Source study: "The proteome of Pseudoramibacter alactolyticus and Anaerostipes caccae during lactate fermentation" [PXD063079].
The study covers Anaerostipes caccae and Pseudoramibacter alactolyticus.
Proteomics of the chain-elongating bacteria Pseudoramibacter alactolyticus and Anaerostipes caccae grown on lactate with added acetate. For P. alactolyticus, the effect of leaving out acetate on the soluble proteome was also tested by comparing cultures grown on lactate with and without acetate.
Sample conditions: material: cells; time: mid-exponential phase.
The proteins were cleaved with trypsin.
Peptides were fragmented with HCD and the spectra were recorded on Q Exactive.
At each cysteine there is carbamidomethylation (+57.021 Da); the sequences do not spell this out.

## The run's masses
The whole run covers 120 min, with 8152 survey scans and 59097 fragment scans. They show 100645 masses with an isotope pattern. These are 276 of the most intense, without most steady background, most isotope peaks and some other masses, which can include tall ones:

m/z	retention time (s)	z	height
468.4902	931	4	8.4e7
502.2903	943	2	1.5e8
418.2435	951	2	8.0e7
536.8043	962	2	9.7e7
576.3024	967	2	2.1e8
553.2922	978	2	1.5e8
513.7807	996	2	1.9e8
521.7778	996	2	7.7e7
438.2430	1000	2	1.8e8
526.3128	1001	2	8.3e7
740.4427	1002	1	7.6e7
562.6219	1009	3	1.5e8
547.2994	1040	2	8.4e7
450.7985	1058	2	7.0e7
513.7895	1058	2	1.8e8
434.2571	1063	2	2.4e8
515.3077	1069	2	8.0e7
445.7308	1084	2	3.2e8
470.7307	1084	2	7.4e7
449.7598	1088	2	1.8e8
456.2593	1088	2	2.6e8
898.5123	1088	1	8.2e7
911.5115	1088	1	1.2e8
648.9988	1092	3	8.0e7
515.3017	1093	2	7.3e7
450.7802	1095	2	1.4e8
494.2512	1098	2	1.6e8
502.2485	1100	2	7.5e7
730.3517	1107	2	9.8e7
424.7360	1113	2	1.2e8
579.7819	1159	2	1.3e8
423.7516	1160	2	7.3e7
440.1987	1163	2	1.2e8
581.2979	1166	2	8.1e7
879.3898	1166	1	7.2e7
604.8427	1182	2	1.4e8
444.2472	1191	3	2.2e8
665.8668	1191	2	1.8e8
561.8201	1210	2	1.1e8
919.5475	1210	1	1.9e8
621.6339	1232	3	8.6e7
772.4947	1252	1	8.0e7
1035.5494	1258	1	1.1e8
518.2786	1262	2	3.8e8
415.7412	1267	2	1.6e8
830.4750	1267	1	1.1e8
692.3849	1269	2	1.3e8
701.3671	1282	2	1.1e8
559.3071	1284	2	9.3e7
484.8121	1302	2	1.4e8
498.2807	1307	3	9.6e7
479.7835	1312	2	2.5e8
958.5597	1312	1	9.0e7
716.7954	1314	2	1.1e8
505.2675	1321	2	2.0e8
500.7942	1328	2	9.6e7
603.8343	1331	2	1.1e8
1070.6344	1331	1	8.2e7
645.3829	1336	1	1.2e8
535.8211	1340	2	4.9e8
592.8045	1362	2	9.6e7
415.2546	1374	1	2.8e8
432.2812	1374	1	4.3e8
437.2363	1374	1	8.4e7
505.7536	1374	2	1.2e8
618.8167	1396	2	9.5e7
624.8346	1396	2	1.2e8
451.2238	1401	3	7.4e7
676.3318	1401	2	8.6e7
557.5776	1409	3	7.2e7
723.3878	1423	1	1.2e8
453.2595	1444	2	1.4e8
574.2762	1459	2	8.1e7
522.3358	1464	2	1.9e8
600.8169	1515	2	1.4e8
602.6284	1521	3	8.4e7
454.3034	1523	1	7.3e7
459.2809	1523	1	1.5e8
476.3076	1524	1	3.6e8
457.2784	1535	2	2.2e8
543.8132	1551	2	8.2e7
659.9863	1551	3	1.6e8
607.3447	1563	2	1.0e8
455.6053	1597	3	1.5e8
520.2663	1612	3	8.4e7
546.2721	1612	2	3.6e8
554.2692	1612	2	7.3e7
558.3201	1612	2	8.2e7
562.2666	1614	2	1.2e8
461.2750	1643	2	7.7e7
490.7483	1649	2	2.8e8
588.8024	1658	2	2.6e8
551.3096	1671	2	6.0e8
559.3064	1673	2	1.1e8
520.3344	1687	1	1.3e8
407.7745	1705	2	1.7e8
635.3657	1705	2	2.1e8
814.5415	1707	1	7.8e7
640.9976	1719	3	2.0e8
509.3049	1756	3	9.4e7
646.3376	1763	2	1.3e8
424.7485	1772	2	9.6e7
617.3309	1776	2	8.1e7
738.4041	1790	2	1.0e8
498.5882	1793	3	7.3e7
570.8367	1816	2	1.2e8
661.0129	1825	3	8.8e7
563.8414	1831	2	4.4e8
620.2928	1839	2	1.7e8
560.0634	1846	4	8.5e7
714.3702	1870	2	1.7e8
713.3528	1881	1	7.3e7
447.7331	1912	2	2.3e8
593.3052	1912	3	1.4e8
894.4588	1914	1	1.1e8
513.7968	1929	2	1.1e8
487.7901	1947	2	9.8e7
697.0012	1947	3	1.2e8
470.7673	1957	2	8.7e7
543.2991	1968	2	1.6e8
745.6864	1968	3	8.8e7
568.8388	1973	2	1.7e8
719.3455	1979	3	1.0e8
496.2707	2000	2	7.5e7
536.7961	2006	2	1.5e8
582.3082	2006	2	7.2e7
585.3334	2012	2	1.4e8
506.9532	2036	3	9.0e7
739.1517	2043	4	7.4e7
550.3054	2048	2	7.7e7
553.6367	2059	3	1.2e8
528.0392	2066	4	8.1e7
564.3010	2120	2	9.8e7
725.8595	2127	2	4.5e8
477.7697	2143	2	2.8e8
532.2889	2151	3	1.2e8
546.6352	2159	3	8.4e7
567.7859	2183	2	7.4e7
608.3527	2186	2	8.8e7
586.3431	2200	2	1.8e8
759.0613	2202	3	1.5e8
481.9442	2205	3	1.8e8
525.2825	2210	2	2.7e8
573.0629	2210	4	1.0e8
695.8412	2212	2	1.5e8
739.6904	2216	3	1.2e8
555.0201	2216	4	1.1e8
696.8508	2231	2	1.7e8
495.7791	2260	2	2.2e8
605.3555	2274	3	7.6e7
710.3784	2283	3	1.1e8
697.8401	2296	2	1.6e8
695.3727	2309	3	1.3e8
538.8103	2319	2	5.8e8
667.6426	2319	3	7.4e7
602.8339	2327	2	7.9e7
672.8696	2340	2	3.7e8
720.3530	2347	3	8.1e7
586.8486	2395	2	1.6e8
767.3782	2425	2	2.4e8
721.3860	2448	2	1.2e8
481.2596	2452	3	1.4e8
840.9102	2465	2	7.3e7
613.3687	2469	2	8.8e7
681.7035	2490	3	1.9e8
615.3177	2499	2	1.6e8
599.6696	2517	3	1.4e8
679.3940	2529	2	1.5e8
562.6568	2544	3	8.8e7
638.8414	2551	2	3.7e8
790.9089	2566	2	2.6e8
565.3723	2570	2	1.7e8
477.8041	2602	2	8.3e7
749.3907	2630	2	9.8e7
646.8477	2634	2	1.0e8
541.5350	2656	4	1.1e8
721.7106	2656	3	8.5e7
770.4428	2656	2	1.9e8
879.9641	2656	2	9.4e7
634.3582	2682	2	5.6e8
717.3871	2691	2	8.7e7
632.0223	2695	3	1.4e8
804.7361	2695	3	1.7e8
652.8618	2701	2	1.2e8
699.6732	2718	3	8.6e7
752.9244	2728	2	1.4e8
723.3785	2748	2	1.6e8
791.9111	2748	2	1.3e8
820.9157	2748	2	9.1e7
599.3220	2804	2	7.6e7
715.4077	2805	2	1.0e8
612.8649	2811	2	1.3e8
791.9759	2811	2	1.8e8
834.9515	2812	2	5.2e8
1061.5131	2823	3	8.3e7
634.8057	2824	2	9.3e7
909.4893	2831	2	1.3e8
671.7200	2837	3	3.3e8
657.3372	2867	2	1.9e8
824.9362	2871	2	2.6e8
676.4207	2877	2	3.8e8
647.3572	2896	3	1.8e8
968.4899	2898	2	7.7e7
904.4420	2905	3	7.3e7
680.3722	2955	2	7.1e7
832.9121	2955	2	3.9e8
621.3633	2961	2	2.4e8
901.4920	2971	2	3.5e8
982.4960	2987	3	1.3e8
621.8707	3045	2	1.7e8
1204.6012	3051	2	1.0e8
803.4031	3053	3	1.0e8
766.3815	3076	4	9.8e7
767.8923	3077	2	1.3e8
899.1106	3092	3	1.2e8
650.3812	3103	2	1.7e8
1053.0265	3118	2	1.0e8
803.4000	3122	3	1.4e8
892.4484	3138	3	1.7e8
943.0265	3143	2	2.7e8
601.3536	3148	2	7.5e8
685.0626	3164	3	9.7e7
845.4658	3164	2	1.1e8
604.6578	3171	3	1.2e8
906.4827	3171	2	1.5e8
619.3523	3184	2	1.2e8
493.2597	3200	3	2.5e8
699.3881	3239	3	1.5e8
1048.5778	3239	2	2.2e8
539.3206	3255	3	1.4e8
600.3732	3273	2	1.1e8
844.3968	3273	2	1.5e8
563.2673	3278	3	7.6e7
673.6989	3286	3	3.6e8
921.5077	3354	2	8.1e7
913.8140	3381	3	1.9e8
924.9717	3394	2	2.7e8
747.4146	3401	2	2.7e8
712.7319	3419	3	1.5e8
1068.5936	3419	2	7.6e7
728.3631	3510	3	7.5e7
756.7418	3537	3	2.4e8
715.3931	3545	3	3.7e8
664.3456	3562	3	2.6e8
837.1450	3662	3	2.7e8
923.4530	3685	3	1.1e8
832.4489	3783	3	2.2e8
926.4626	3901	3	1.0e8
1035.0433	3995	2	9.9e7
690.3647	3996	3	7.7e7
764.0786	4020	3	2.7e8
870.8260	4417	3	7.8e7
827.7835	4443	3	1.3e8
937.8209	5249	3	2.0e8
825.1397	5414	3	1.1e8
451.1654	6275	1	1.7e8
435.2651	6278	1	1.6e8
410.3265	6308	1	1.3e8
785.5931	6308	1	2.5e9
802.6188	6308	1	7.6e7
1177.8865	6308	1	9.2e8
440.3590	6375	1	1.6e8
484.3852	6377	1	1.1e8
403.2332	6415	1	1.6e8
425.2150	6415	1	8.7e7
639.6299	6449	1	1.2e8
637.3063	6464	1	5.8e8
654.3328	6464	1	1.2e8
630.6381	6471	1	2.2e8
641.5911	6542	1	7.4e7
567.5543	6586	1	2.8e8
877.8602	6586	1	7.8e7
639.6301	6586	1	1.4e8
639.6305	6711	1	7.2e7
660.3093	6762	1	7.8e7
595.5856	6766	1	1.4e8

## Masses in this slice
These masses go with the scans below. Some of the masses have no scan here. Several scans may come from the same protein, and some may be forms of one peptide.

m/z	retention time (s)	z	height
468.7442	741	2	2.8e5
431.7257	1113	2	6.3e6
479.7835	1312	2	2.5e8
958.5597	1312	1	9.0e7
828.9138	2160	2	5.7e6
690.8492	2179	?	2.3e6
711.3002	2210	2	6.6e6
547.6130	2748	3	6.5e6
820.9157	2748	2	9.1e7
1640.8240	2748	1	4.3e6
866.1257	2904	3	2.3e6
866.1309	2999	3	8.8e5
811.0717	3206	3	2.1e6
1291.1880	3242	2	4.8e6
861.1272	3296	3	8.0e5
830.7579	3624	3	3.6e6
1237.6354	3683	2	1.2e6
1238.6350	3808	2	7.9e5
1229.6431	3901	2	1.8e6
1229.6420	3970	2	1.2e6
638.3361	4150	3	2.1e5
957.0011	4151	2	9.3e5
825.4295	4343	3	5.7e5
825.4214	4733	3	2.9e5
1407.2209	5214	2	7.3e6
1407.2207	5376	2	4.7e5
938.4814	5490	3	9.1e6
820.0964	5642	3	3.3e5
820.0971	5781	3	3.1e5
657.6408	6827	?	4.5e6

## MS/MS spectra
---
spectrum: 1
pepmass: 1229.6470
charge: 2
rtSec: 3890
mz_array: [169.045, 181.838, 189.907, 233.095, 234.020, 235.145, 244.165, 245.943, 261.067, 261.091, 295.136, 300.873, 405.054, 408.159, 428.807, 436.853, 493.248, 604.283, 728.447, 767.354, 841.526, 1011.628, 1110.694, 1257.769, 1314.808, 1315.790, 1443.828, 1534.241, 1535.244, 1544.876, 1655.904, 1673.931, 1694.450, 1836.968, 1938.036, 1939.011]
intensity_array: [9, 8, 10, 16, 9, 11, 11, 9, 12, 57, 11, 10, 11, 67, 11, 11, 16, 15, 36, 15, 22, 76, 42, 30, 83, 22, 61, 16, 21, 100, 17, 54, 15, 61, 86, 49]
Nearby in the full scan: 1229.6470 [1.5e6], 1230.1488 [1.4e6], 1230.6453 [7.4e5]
Top candidate: MEFITYETEGFVGILTINRPK, 0.99
Source protein: short-chain-enoyl-CoA hydratase (crt, B0M9N3, Anaerostipes caccae)
Peak identities:
a2+: 233.10
y2+: 244.17
b2+: 261.09
b3+: 408.16
b5-H2O+: 604.28
y6+: 728.45
b6-H2O+: 767.35
y7+: 841.53
y9+: 1011.63
y10+: 1110.69
y11+: 1257.77
y12+: 1314.81
y13+: 1443.83
y14+: 1544.88
y15-H2O+: 1655.90
y15+: 1673.93
y16+: 1836.97
y17+: 1938.04

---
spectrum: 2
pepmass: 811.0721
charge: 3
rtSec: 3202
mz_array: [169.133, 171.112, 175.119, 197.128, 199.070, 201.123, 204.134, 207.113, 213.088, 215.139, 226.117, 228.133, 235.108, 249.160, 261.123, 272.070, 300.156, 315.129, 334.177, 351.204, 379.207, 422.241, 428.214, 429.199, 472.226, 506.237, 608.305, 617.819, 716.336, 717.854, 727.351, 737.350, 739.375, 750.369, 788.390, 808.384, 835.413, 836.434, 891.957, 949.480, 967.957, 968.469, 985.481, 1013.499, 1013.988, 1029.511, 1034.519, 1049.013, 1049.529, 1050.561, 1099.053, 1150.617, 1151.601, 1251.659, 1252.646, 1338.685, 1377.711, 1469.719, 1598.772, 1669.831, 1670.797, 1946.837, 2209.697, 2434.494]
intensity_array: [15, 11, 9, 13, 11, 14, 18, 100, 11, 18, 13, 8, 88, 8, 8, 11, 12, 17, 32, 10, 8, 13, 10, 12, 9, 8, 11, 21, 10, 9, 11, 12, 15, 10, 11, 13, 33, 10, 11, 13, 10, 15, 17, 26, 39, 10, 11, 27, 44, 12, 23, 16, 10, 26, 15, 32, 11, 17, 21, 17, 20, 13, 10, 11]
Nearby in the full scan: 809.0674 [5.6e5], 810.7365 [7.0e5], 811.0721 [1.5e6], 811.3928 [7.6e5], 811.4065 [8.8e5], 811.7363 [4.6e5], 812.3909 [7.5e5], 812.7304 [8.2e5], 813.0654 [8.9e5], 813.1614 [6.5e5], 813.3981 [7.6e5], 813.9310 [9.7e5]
Top candidate: SFVAGADIAEMSTLTKAEGEAFGK picked at isotope +1, 0.99
Source protein: short-chain-enoyl-CoA hydratase (crt, B0M9N3, Anaerostipes caccae)
Peak identities:
int VA: 171.11
int TL-H2O: 197.13
y2+: 204.13
a2+: 207.11
int TL: 215.14
int VAG: 228.13
b2+: 235.11
int ADI: 300.16
int AGAD: 315.13
b3+: 334.18
y3+: 351.20
y4+: 422.24
int DIAE: 429.20
y6+: 608.31
y12-NH3++: 617.82
y7+: 737.35
y8+: 808.38
y16++: 835.41
y17++: 891.96
y18++: 949.48
y20++: 1013.50
y21++: 1049.01
y11+: 1150.62
y12+: 1251.66
y13+: 1338.69
y14+: 1469.72
y15+: 1598.77
y16+: 1669.83

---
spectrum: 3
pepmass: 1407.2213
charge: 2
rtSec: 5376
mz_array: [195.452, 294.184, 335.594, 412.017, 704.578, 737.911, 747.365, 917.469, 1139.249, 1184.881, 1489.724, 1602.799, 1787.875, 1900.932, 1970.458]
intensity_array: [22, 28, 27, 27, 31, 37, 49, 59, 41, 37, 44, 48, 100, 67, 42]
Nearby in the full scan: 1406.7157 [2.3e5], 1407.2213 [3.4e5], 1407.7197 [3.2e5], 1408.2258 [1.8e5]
Top candidate: ALN(+0.98)ALNSQVLGEIDEVLDAVDLENTR picked at isotope +1, 0.25; else ALNALN(+0.98)SQVLGEIDEVLDAVDLENTR picked at isotope +1, 0.20; else ALNALNSQVLGEIDEVLDAVDLENTR picked at isotope +2, 0.05; else anything else, 0.50
A deamidated peptide is hard to tell from a heavier isotope of the unmodified one.
Source protein: short-chain-enoyl-CoA hydratase (crt, B0M9N3, Anaerostipes caccae), if the peptide is right
Peak identities, assuming the first:
y6+: 747.37
y8+: 917.47
y16+: 1787.88
y17+: 1900.93

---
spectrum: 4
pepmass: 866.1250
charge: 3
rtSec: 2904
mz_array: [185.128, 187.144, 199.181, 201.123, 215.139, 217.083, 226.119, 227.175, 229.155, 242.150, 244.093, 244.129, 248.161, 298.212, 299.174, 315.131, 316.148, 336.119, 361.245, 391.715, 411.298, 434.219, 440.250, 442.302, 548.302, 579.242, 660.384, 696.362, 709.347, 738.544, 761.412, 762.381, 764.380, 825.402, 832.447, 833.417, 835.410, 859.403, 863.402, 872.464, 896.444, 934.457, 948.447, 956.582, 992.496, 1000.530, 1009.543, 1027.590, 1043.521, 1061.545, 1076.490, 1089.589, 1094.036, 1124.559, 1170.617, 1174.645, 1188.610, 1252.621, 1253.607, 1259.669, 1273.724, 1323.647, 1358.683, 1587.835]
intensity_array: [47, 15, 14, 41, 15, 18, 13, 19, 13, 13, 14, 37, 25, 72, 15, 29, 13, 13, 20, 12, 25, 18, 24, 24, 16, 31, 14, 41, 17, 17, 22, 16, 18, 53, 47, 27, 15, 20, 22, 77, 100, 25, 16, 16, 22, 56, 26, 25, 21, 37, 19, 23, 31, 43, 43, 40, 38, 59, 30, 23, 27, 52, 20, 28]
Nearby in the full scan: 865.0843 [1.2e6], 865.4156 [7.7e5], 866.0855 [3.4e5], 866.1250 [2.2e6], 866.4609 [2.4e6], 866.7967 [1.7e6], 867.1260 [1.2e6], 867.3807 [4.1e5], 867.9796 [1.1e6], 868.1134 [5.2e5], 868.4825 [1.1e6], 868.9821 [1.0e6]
Top candidate: ALILTGAGDKSFVAGADIAEM(+15.99)STLTK, 0.99
Source protein: short-chain-enoyl-CoA hydratase (crt, B0M9N3, Anaerostipes caccae)
Peak identities:
b2+: 185.13
int AGD: 244.09
y2+: 248.16
b3+: 298.21
int VAGA: 299.17
int AGAD: 315.13
y3+: 361.25
b4+: 411.30
y6+: 696.36
y7+: 825.40
y8-CH4SO+: 832.45
y8+: 896.44
y9-NH3+: 992.50
y9+: 1009.54
b11+: 1027.59
y10+: 1124.56
b12+: 1174.65
y12-CH4SO+: 1188.61
y12+: 1252.62
b13+: 1273.72
y13+: 1323.65
b17+: 1587.84

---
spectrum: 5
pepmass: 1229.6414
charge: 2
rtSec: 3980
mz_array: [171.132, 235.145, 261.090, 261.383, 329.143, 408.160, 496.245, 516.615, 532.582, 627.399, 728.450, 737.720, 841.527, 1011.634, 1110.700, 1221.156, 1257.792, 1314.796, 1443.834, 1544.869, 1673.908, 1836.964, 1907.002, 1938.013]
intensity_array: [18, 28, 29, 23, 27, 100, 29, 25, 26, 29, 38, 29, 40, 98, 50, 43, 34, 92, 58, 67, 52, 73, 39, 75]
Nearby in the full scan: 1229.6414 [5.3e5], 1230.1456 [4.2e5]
The same precursor as scan 1, but 2 min later. The peaks in common include that scan's y10+, y11+, y12+, y13+, y14+, y15+, y16+ and y17+.
Top candidate: MEFITYETEGFVGILTINRPK, 0.99
Source protein: short-chain-enoyl-CoA hydratase (crt, B0M9N3, Anaerostipes caccae)
Peak identities:
b2+: 261.09
b3+: 408.16
y5+: 627.40
y6+: 728.45
y7+: 841.53
y9+: 1011.63
y10+: 1110.70
y11+: 1257.79
y12+: 1314.80
y13+: 1443.83
y14+: 1544.87
y15+: 1673.91
y16+: 1836.96
y17+: 1938.01

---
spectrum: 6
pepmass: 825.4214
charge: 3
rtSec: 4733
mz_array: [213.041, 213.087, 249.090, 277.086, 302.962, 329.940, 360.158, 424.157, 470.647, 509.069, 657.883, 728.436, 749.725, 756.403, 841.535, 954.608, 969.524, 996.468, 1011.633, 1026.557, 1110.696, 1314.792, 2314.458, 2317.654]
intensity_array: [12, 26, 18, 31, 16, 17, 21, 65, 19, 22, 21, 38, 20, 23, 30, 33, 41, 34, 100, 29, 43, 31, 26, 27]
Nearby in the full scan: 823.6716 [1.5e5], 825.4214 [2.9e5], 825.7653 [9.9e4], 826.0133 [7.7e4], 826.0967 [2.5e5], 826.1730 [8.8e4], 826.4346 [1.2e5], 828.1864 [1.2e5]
Compared with scan 1, this peptide measures about 15.96 Da heavier. Recurring here: scan 1's y6+, y7+, y9+, y10+ and y12+.
Top candidate: M(+15.99)EFITYETEGFVGILTINRPK, 0.90
Source protein: short-chain-enoyl-CoA hydratase (crt, B0M9N3, Anaerostipes caccae)
Peak identities:
b2-CH4SO+: 213.09
a2+: 249.09
b2+: 277.09
b3-CH4SO+: 360.16
b3+: 424.16
y6+: 728.44
y7+: 841.54
y8+: 954.61
y17++: 969.52
y9+: 1011.63
y10+: 1110.70
y12+: 1314.79

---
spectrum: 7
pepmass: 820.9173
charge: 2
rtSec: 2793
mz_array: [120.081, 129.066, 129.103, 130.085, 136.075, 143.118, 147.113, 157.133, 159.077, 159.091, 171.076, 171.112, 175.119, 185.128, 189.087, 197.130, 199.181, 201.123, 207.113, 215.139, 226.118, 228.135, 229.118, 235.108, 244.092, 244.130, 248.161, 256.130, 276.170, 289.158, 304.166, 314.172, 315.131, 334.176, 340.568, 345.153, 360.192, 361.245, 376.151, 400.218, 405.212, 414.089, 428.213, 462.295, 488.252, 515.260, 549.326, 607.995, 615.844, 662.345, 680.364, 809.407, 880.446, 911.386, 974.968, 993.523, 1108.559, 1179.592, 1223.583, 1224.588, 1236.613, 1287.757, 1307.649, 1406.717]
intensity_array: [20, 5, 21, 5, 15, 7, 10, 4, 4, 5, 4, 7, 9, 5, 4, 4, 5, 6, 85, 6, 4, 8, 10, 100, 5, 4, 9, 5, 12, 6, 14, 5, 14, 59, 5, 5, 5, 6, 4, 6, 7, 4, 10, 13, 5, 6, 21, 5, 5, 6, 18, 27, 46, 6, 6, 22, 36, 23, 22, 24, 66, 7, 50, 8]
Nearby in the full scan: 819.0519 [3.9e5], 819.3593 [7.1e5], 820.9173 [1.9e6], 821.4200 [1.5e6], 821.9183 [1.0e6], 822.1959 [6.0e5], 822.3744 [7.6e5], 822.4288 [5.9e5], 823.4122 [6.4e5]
Top candidate: SFVAGADIAEMSTLTK, 0.99
Source protein: short-chain-enoyl-CoA hydratase (crt, B0M9N3, Anaerostipes caccae)
Peak identities:
immonium F: 120.08
int AG: 129.07
y1-H2O+: 129.10
y1-NH3+: 130.09
int VA-CO: 143.12
y1+: 147.11
int IA-CO: 157.13
int ST-H2O: 171.08
int VA: 171.11
int IA: 185.13
int ST: 189.09
int TL-H2O: 197.13
int DI-CO: 201.12
a2+: 207.11
int TL: 215.14
int VAG: 228.14
int DI: 229.12
b2+: 235.11
int GAD: 244.09
y2+: 248.16
int IAE: 314.17
int AGAD: 315.13
b3+: 334.18
y3+: 361.25
b4+: 405.21
y4+: 462.30
b6-H2O+: 515.26
y5+: 549.33
y6+: 680.36
y7+: 809.41
y8+: 880.45
y9+: 993.52
y10+: 1108.56
y11+: 1179.59
y12+: 1236.61
y13+: 1307.65
y14+: 1406.72

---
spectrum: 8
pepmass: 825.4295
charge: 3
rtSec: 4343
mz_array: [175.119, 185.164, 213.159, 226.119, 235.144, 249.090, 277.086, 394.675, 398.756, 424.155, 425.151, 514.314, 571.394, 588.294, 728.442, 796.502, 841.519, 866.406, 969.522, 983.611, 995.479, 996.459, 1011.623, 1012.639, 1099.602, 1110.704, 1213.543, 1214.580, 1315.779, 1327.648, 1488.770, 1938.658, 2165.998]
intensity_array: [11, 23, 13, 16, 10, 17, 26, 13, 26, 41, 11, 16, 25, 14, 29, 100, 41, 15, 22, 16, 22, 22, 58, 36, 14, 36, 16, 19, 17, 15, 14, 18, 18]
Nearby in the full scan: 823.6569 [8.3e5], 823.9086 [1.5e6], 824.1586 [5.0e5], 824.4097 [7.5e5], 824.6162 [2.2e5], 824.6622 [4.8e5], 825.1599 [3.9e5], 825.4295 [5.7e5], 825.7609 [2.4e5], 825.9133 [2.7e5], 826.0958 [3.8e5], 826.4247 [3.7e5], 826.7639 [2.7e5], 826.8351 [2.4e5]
The same precursor as scan 6, but 6 min earlier. Recurring here: that scan's b2+, b3+, y6+, y7+, y9+, y10+ and y17++.
Top candidate: M(+15.99)EFITYETEGFVGILTINRPK, 0.90
Source protein: short-chain-enoyl-CoA hydratase (crt, B0M9N3, Anaerostipes caccae)
Peak identities:
a2+: 249.09
b2+: 277.09
b3+: 424.16
y4+: 514.31
y6+: 728.44
y7+: 841.52
y17++: 969.52
y9+: 1011.62
y19++: 1099.60
y10+: 1110.70

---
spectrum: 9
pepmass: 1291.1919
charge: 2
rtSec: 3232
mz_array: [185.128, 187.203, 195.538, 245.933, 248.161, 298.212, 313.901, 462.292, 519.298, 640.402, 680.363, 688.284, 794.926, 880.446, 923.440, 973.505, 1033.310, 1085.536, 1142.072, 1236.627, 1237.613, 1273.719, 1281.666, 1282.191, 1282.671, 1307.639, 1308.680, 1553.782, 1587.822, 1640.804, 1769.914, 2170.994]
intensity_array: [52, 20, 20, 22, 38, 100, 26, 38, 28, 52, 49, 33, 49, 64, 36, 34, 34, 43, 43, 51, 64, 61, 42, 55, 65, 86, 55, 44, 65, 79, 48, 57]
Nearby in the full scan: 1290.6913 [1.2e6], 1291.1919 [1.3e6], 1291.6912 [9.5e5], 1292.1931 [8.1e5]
Top candidate: ALILTGAGDKSFVAGADIAEMSTLTK picked at isotope +1, 0.99
Source protein: short-chain-enoyl-CoA hydratase (crt, B0M9N3, Anaerostipes caccae)
Peak identities:
b2+: 185.13
y2+: 248.16
b3+: 298.21
y4+: 462.29
b7+: 640.40
y6+: 680.36
y8+: 880.45
y22++: 1085.54
y23++: 1142.07
y12+: 1236.63
b13+: 1273.72
precursor-H2O++: 1281.67
y13+: 1307.64
y15+: 1553.78
b17+: 1587.82
y16+: 1640.80

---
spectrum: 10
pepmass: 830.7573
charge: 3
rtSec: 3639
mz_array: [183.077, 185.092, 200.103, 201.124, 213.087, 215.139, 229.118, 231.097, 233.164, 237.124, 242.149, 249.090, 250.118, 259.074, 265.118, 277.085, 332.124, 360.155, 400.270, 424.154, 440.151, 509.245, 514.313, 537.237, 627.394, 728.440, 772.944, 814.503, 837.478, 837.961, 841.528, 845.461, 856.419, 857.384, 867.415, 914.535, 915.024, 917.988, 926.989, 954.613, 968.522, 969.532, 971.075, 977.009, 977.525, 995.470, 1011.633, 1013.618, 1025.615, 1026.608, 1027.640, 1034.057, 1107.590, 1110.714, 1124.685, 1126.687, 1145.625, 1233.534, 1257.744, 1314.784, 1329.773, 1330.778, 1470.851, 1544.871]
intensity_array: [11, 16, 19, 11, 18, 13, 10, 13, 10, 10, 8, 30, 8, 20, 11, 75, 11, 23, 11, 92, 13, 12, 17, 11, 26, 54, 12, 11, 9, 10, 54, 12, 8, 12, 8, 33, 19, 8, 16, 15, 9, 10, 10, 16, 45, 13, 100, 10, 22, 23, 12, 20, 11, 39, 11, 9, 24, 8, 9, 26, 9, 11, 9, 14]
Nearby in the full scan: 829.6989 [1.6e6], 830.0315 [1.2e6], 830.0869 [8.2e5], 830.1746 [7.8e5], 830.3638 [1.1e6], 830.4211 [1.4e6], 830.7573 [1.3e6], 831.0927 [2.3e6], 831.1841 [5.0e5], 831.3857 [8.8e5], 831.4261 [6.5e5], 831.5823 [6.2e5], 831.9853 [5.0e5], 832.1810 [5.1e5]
Top candidate: unassigned

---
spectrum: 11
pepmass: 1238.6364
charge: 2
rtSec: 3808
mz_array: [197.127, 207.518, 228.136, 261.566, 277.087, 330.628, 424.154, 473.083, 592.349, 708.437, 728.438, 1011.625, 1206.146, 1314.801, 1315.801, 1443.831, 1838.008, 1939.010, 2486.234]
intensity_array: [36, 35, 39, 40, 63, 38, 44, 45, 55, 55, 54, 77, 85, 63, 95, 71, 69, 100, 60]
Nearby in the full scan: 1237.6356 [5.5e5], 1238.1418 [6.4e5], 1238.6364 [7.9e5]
Top candidate: M(+15.99)EFITYETEGFVGILTINRPK picked at isotope +2, 0.90
Source protein: short-chain-enoyl-CoA hydratase (crt, B0M9N3, Anaerostipes caccae)
Peak identities:
b2+: 277.09
b3+: 424.15
y6+: 728.44
y9+: 1011.63
y12+: 1314.80
y12+ isotope: 1315.80
y13+: 1443.83

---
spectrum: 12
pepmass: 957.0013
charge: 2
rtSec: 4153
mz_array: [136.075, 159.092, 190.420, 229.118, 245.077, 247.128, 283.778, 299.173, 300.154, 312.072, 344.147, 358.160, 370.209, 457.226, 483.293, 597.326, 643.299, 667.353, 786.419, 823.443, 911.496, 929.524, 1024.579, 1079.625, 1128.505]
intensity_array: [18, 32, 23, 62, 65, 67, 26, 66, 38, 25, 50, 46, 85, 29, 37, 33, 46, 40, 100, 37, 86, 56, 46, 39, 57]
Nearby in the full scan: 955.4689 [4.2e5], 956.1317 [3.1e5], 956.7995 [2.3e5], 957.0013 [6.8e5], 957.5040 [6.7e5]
Top candidate: ALNALNSQVLGEIDEVLD, 0.90
Source protein: short-chain-enoyl-CoA hydratase (crt, B0M9N3, Anaerostipes caccae)
Peak identities:
y2-H2O+: 229.12
int DE: 245.08
y2+: 247.13
b3+: 299.17
int LGE: 300.15
int DEV: 344.15
int EID: 358.16
b4+: 370.21
y4-H2O+: 457.23
b5+: 483.29
b9+: 911.50
b10+: 1024.58

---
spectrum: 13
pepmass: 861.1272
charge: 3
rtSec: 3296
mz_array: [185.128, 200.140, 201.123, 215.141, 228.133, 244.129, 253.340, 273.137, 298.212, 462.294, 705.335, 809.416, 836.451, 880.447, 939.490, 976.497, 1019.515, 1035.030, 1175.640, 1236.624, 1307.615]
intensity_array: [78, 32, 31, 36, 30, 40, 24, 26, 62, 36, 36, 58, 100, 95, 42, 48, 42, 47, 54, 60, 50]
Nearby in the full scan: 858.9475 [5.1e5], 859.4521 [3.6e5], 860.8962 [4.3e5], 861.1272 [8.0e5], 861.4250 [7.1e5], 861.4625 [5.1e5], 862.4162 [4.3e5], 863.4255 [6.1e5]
Top candidate: ALILTGAGDKSFVAGADIAEMSTLTK picked at isotope +1, 0.90
Source protein: short-chain-enoyl-CoA hydratase (crt, B0M9N3, Anaerostipes caccae)
Peak identities:
b2+: 185.13
int LT: 215.14
int VAG: 228.13
int DK: 244.13
b3+: 298.21
y4+: 462.29
y7+: 809.42
y8+: 880.45
y9-NH3+: 976.50
y21++: 1035.03
y12+: 1236.62

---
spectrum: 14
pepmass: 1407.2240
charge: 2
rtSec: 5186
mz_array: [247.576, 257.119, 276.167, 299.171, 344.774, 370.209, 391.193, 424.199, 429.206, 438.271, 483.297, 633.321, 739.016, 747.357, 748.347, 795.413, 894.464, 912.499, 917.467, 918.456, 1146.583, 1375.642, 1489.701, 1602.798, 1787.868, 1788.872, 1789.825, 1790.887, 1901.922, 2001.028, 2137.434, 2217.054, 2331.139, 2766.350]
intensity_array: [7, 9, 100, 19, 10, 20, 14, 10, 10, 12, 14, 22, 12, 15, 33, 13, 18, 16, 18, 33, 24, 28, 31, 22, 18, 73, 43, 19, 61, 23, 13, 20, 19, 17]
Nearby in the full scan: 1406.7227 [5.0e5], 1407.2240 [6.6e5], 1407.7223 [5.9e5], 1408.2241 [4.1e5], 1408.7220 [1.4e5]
Top candidate: ALNALNSQVLGEIDEVLDAVDLEN(+0.98)TR picked at isotope +1, 0.90
Source protein: short-chain-enoyl-CoA hydratase (crt, B0M9N3, Anaerostipes caccae)
Peak identities:
y2+: 276.17
b3+: 299.17
b4+: 370.21
y3+: 391.19
int NSQV: 429.21
b5+: 483.30
y5+: 633.32
y6+: 748.35
b8-NH3+: 795.41
b9-NH3+: 894.46
y8+: 918.46
y10+: 1146.58
y13+: 1489.70
y14+: 1602.80
y16+: 1788.87
y17+: 1901.92
y18+: 2001.03

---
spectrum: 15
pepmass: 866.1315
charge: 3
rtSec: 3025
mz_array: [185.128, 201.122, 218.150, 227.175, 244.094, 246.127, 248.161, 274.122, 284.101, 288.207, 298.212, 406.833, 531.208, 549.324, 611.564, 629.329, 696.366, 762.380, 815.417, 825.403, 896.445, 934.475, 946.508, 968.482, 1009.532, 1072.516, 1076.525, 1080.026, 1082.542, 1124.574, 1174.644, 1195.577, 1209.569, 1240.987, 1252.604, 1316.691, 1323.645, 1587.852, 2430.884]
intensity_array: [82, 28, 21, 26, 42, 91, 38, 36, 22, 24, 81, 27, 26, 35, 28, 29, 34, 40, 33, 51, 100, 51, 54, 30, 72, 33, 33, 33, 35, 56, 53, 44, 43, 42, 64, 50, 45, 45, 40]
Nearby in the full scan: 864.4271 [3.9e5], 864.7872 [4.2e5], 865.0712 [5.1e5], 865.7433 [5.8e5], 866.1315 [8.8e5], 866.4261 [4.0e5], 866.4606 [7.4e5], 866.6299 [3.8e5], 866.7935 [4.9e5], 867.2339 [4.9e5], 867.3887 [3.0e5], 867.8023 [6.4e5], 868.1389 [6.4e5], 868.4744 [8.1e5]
Same precursor as scan 4, but 2 min later. Shared peaks include that scan's b17+, y2+, y6+, y7+, y8+, y9+, y12+ and y13+.
Top candidate: ALILTGAGDKSFVAGADIAEM(+15.99)STLTK, 0.90
Source protein: short-chain-enoyl-CoA hydratase (crt, B0M9N3, Anaerostipes caccae)
Peak identities:
b2+: 185.13
int LI: 227.18
int AGD: 244.09
y2+: 248.16
b3+: 298.21
y5+: 549.32
y6+: 696.37
y7+: 825.40
y8+: 896.45
y9+: 1009.53
b12+: 1174.64
y11+: 1195.58
y12+: 1252.60
y13+: 1323.65
b17+: 1587.85

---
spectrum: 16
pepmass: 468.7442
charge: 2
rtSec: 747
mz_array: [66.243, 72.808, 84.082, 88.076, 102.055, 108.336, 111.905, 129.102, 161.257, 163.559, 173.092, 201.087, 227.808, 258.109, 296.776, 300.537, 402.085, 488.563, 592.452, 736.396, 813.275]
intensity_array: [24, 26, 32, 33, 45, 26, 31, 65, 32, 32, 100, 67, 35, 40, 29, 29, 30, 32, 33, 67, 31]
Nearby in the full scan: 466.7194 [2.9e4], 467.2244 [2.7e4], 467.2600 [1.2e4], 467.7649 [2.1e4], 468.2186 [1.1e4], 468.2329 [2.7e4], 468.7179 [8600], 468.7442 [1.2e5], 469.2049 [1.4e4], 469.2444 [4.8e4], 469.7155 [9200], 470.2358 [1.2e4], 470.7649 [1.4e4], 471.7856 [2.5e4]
Top candidate: AEGEAFGKK, 0.90
Source protein: short-chain-enoyl-CoA hydratase (crt, B0M9N3, Anaerostipes caccae)
Peak identities:
immonium K-NH3: 84.08
immonium E: 102.06
y1-H2O+: 129.10
a2+: 173.09
b2+: 201.09
b3+: 258.11
y7+: 736.40

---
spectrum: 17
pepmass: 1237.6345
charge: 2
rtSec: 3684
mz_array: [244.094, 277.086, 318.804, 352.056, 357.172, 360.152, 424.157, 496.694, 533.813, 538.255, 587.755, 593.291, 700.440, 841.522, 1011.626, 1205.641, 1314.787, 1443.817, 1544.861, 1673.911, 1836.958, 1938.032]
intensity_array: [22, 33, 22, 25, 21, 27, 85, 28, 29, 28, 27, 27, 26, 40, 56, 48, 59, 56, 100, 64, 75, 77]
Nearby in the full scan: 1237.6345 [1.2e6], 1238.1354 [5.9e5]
Same neutral mass as scan 6, in a different charge state, but 17 min earlier. The peaks in common include that scan's b2+, b3+, y7+, y9+ and y12+.
Top candidate: M(+15.99)EFITYETEGFVGILTINRPK, 0.99
Source protein: short-chain-enoyl-CoA hydratase (crt, B0M9N3, Anaerostipes caccae)
Peak identities:
b2+: 277.09
b3-CH4SO+: 360.15
b3+: 424.16
y7+: 841.52
y9+: 1011.63
y12+: 1314.79
y13+: 1443.82
y14+: 1544.86
y15+: 1673.91
y16+: 1836.96
y17+: 1938.03

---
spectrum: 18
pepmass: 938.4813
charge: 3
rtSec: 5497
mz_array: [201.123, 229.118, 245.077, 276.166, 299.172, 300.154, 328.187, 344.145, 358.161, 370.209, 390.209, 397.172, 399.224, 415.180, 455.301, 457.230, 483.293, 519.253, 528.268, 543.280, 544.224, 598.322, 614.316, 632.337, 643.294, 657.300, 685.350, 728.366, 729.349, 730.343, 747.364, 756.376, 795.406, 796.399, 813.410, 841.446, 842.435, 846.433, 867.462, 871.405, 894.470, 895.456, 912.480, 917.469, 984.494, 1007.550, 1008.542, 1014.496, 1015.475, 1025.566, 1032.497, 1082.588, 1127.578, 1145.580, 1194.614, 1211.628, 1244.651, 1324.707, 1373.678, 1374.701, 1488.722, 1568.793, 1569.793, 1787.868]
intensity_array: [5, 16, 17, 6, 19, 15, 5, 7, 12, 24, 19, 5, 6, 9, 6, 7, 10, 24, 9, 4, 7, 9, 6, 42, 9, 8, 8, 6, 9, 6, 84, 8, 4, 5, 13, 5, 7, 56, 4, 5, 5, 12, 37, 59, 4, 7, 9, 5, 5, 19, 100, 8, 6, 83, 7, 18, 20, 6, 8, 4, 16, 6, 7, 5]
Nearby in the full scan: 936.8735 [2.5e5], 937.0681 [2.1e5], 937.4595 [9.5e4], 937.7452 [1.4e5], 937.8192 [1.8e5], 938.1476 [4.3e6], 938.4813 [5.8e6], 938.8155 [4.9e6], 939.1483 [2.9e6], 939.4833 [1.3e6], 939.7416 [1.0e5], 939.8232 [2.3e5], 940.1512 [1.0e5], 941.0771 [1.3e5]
Top candidate: ALNALN(+0.98)SQVLGEIDEVLDAVDLENTR picked at isotope +1, 0.90
Source protein: short-chain-enoyl-CoA hydratase (crt, B0M9N3, Anaerostipes caccae)
Peak identities:
int LN(+0.98)-CO: 201.12
int LN(+0.98): 229.12
int DE: 245.08
y2+: 276.17
b3+: 299.17
int ALN(+0.98): 300.15
int VLD: 328.19
int DEV: 344.15
int EID: 358.16
b4+: 370.21
y3+: 390.21
int VLGE: 399.22
int GEID: 415.18
a5+: 455.30
int IDEV: 457.23
b5+: 483.29
y4+: 519.25
b6+: 598.32
y5+: 632.34
b7+: 685.35
y6-H2O+: 729.35
y6-NH3+: 730.34
y6+: 747.36
b8-H2O+: 795.41
b8+: 813.41
y7+: 846.43
b9-H2O+: 894.47
b9-NH3+: 895.46
b9+: 912.48
y8+: 917.47
b10-H2O+: 1007.55
b10-NH3+: 1008.54
y9-NH3+: 1015.48
b10+: 1025.57
y9+: 1032.50
b11+: 1082.59
y10-H2O+: 1127.58
y10+: 1145.58
b12+: 1211.63
y11+: 1244.65
b13+: 1324.71
y13+: 1488.72
b15+: 1568.79
b15+ isotope: 1569.79
y16+: 1787.87

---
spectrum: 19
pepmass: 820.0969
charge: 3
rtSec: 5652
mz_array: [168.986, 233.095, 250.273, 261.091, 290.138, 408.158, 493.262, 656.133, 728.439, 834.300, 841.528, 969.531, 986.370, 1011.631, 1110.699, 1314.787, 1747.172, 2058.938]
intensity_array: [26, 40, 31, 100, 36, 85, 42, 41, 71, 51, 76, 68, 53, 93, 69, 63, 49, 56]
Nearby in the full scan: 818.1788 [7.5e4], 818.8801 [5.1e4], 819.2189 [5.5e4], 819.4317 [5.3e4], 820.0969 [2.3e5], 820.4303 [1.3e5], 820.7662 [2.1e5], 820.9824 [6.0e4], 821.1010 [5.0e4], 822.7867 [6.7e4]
Same neutral mass as scan 5, at another charge, but 28 min later. Shared peaks include scan 5's b2+, b3+, y6+, y7+, y9+, y10+ and y12+.
Top candidate: MEFITYETEGFVGILTINRPK, 0.90
Source protein: short-chain-enoyl-CoA hydratase (crt, B0M9N3, Anaerostipes caccae)
Peak identities:
a2+: 233.10
b2+: 261.09
b3+: 408.16
y6+: 728.44
y7+: 841.53
y17++: 969.53
y9+: 1011.63
y10+: 1110.70
y12+: 1314.79

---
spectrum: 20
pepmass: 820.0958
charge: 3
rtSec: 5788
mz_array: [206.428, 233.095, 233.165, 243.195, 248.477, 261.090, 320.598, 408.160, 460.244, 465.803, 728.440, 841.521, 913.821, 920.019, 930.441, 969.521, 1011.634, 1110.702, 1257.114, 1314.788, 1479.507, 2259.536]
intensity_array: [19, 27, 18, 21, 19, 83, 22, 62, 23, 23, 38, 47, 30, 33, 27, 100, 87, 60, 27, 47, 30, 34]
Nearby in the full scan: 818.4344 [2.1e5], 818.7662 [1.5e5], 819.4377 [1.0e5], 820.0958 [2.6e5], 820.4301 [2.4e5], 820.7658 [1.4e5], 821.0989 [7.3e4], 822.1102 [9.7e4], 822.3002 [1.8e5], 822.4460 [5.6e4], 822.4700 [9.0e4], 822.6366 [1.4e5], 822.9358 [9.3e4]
Same neutral mass as scan 5, at another charge, but 30 min later. The peaks in common include that scan's b2+, b3+, y6+, y7+, y9+, y10+ and y12+.
Top candidate: MEFITYETEGFVGILTINRPK, 0.90
Source protein: short-chain-enoyl-CoA hydratase (crt, B0M9N3, Anaerostipes caccae)
Peak identities:
a2+: 233.10
b2+: 261.09
b3+: 408.16
y6+: 728.44
y7+: 841.52
y17++: 969.52
y9+: 1011.63
y10+: 1110.70
y12+: 1314.79

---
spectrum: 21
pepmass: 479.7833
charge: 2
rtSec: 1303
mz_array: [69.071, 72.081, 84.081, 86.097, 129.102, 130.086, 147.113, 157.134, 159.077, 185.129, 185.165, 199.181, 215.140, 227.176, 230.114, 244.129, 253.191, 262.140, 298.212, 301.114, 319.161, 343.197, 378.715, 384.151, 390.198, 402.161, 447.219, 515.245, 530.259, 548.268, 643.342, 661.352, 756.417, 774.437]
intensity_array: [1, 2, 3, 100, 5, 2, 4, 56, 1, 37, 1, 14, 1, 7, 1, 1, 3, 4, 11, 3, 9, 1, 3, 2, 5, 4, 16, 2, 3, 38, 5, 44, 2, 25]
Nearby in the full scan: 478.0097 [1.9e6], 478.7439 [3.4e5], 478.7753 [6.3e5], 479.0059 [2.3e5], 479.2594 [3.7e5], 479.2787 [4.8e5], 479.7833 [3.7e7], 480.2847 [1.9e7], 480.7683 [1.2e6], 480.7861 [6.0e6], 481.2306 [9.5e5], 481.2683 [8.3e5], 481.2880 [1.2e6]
Top candidate: ALILTGAGDK, 0.99
Source protein: short-chain-enoyl-CoA hydratase (crt, B0M9N3, Anaerostipes caccae)
Peak identities:
immonium K-NH3: 84.08
immonium L/I: 86.10
y1-H2O+: 129.10
y1-NH3+: 130.09
y1+: 147.11
a2+: 157.13
int TG: 159.08
b2+: 185.13
int LI-CO: 199.18
int LT: 215.14
int LI: 227.18
int TGA: 230.11
y2-H2O+: 244.13
y2+: 262.14
b3+: 298.21
int GAGD: 301.11
y3+: 319.16
int LTGA: 343.20
y8-H2O++: 378.72
y4+: 390.20
y5+: 447.22
y6-H2O+: 530.26
y6+: 548.27
y7-H2O+: 643.34
y7+: 661.35
y8+: 774.44

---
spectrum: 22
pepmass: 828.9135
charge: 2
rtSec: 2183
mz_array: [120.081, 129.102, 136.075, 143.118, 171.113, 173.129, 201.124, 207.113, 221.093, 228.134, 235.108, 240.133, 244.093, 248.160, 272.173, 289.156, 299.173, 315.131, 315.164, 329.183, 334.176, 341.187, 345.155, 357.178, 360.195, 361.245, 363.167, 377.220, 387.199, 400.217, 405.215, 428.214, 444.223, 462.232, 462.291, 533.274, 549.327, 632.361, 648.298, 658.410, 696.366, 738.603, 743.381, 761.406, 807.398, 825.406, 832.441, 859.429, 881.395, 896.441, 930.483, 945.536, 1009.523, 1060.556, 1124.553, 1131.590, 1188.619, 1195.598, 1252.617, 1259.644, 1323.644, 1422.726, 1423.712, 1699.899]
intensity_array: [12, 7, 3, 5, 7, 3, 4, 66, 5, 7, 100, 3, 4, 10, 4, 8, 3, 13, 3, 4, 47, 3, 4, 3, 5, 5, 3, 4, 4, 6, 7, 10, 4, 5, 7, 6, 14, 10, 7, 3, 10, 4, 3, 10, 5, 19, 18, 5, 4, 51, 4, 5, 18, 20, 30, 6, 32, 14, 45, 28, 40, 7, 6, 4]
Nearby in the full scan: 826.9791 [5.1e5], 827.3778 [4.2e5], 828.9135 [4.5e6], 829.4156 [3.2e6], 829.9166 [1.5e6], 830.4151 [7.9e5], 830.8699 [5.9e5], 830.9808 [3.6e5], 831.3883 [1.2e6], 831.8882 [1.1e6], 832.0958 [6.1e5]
Compared with scan 7, this peptide measures about 15.99 Da heavier. The peaks in common include that scan's b2+, b3+, b4+, y2+, y3+, y4+ and y5+. Moved by the same mass: scan 7's y6+ to 696.37, y7+ to 825.41, y8+ to 896.44, y9+ to 1009.52, y10+ to 1124.55.
Top candidate: SFVAGADIAEM(+15.99)STLTK, 0.99
Source protein: short-chain-enoyl-CoA hydratase (crt, B0M9N3, Anaerostipes caccae)
Peak identities:
immonium F: 120.08
y1-H2O+: 129.10
int VA-CO: 143.12
int VA: 171.11
a2+: 207.11
int VAG: 228.13
b2+: 235.11
int GAD: 244.09
y2+: 248.16
int VAGA: 299.17
int AGAD: 315.13
b3+: 334.18
int GADI: 357.18
y3+: 361.25
a4+: 377.22
b4-H2O+: 387.20
b4+: 405.22
b5-H2O+: 444.22
b5+: 462.23
y4+: 462.29
b6+: 533.27
y5+: 549.33
y6-CH4SO+: 632.36
b7+: 648.30
y6+: 696.37
b8-H2O+: 743.38
y7-CH4SO+: 761.41
y7-H2O+: 807.40
y7+: 825.41
y8-CH4SO+: 832.44
y8+: 896.44
y9+: 1009.52
y10-CH4SO+: 1060.56
y10+: 1124.55
y11-CH4SO+: 1131.59
y12-CH4SO+: 1188.62
y11+: 1195.60
y12+: 1252.62
y13-CH4SO+: 1259.64
y13+: 1323.64
y14+: 1422.73

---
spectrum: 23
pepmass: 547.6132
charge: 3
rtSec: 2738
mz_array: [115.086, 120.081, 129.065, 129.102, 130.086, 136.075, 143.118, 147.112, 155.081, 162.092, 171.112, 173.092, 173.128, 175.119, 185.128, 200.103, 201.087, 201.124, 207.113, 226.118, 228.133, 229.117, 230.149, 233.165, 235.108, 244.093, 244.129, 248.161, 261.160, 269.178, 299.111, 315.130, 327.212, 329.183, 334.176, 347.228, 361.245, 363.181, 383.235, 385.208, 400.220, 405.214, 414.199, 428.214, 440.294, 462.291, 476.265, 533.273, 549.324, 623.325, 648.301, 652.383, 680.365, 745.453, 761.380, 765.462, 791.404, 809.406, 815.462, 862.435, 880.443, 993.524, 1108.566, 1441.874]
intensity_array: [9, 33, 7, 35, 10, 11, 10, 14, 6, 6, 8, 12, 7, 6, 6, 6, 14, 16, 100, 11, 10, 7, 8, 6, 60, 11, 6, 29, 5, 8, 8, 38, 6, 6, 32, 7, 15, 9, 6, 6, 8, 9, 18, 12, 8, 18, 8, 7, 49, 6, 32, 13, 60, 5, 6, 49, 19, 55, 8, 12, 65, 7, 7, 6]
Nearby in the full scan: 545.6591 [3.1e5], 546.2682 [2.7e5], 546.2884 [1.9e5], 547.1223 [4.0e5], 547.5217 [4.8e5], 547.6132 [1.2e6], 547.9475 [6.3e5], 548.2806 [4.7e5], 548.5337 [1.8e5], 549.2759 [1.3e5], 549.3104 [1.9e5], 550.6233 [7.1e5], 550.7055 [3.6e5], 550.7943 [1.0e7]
The same neutral mass as scan 7, at another charge. Shared peaks include scan 7's y3+, y4+, y5+, y6+, y7+, y8+, y9+ and y10+.
Top candidate: SFVAGADIAEMSTLTK, 0.99
Source protein: short-chain-enoyl-CoA hydratase (crt, B0M9N3, Anaerostipes caccae)
Peak identities:
immonium F: 120.08
int AG: 129.07
y1-H2O+: 129.10
y1-NH3+: 130.09
int VA-CO: 143.12
y1+: 147.11
int VA: 171.11
int AE-CO: 173.09
int IA: 185.13
int AGA: 200.10
int AE: 201.09
int DI-CO: 201.12
a2+: 207.11
int VAG: 228.13
int DI: 229.12
y2-H2O+: 230.15
b2+: 235.11
int GAD: 244.09
y2+: 248.16
int AGAD: 315.13
b3+: 334.18
y3+: 361.25
b4+: 405.21
y4+: 462.29
b6+: 533.27
y5+: 549.32
b7+: 648.30
y6+: 680.37
b8+: 761.38
y7-H2O+: 791.40
y7+: 809.41
y8-H2O+: 862.44
y8+: 880.44
y9+: 993.52
y10+: 1108.57

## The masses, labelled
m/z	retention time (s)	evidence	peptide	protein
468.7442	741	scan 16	AEGEAFGKK	crt
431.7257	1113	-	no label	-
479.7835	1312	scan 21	ALILTGAGDK	crt
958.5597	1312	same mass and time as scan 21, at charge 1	ALILTGAGDK	crt
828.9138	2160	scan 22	SFVAGADIAEM(+15.99)STLTK	crt
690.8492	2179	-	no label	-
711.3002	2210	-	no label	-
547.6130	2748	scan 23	SFVAGADIAEMSTLTK	crt
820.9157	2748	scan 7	SFVAGADIAEMSTLTK	crt
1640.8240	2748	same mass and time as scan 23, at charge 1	SFVAGADIAEMSTLTK	crt
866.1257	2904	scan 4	ALILTGAGDKSFVAGADIAEM(+15.99)STLTK	crt
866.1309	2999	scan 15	ALILTGAGDKSFVAGADIAEM(+15.99)STLTK	crt
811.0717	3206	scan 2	SFVAGADIAEMSTLTKAEGEAFGK picked at isotope +1	crt
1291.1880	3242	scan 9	ALILTGAGDKSFVAGADIAEMSTLTK picked at isotope +1	crt
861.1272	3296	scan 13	ALILTGAGDKSFVAGADIAEMSTLTK picked at isotope +1	crt
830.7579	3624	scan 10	no label	-
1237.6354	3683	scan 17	M(+15.99)EFITYETEGFVGILTINRPK	crt
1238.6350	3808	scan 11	M(+15.99)EFITYETEGFVGILTINRPK picked at isotope +2	crt
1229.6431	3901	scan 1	MEFITYETEGFVGILTINRPK	crt
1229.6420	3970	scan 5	MEFITYETEGFVGILTINRPK	crt
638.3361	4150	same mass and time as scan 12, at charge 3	ALNALNSQVLGEIDEVLD	crt
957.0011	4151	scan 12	ALNALNSQVLGEIDEVLD	crt
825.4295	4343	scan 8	M(+15.99)EFITYETEGFVGILTINRPK	crt
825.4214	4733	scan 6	M(+15.99)EFITYETEGFVGILTINRPK	crt
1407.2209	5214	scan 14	ALNALNSQVLGEIDEVLDAVDLEN(+0.98)TR picked at isotope +1	crt
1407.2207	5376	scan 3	ALN(+0.98)ALNSQVLGEIDEVLDAVDLENTR picked at isotope +1 (only a guess)	crt, if the peptide is right
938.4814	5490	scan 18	ALNALN(+0.98)SQVLGEIDEVLDAVDLENTR picked at isotope +1	crt
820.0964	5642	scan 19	MEFITYETEGFVGILTINRPK	crt
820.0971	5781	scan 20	MEFITYETEGFVGILTINRPK	crt
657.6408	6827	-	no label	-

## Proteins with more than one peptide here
- Scans 1, 2, 4, 5, 6, 7, 8, 9, 11, 12, 13, 14, 15, 16, 17, 18, 19, 20, 21, 22 and 23: 8 peptides of short-chain-enoyl-CoA hydratase (crt, B0M9N3, Anaerostipes caccae). These scans cover residues 1-82 of its 258 residues. Scan 3 may belong here too.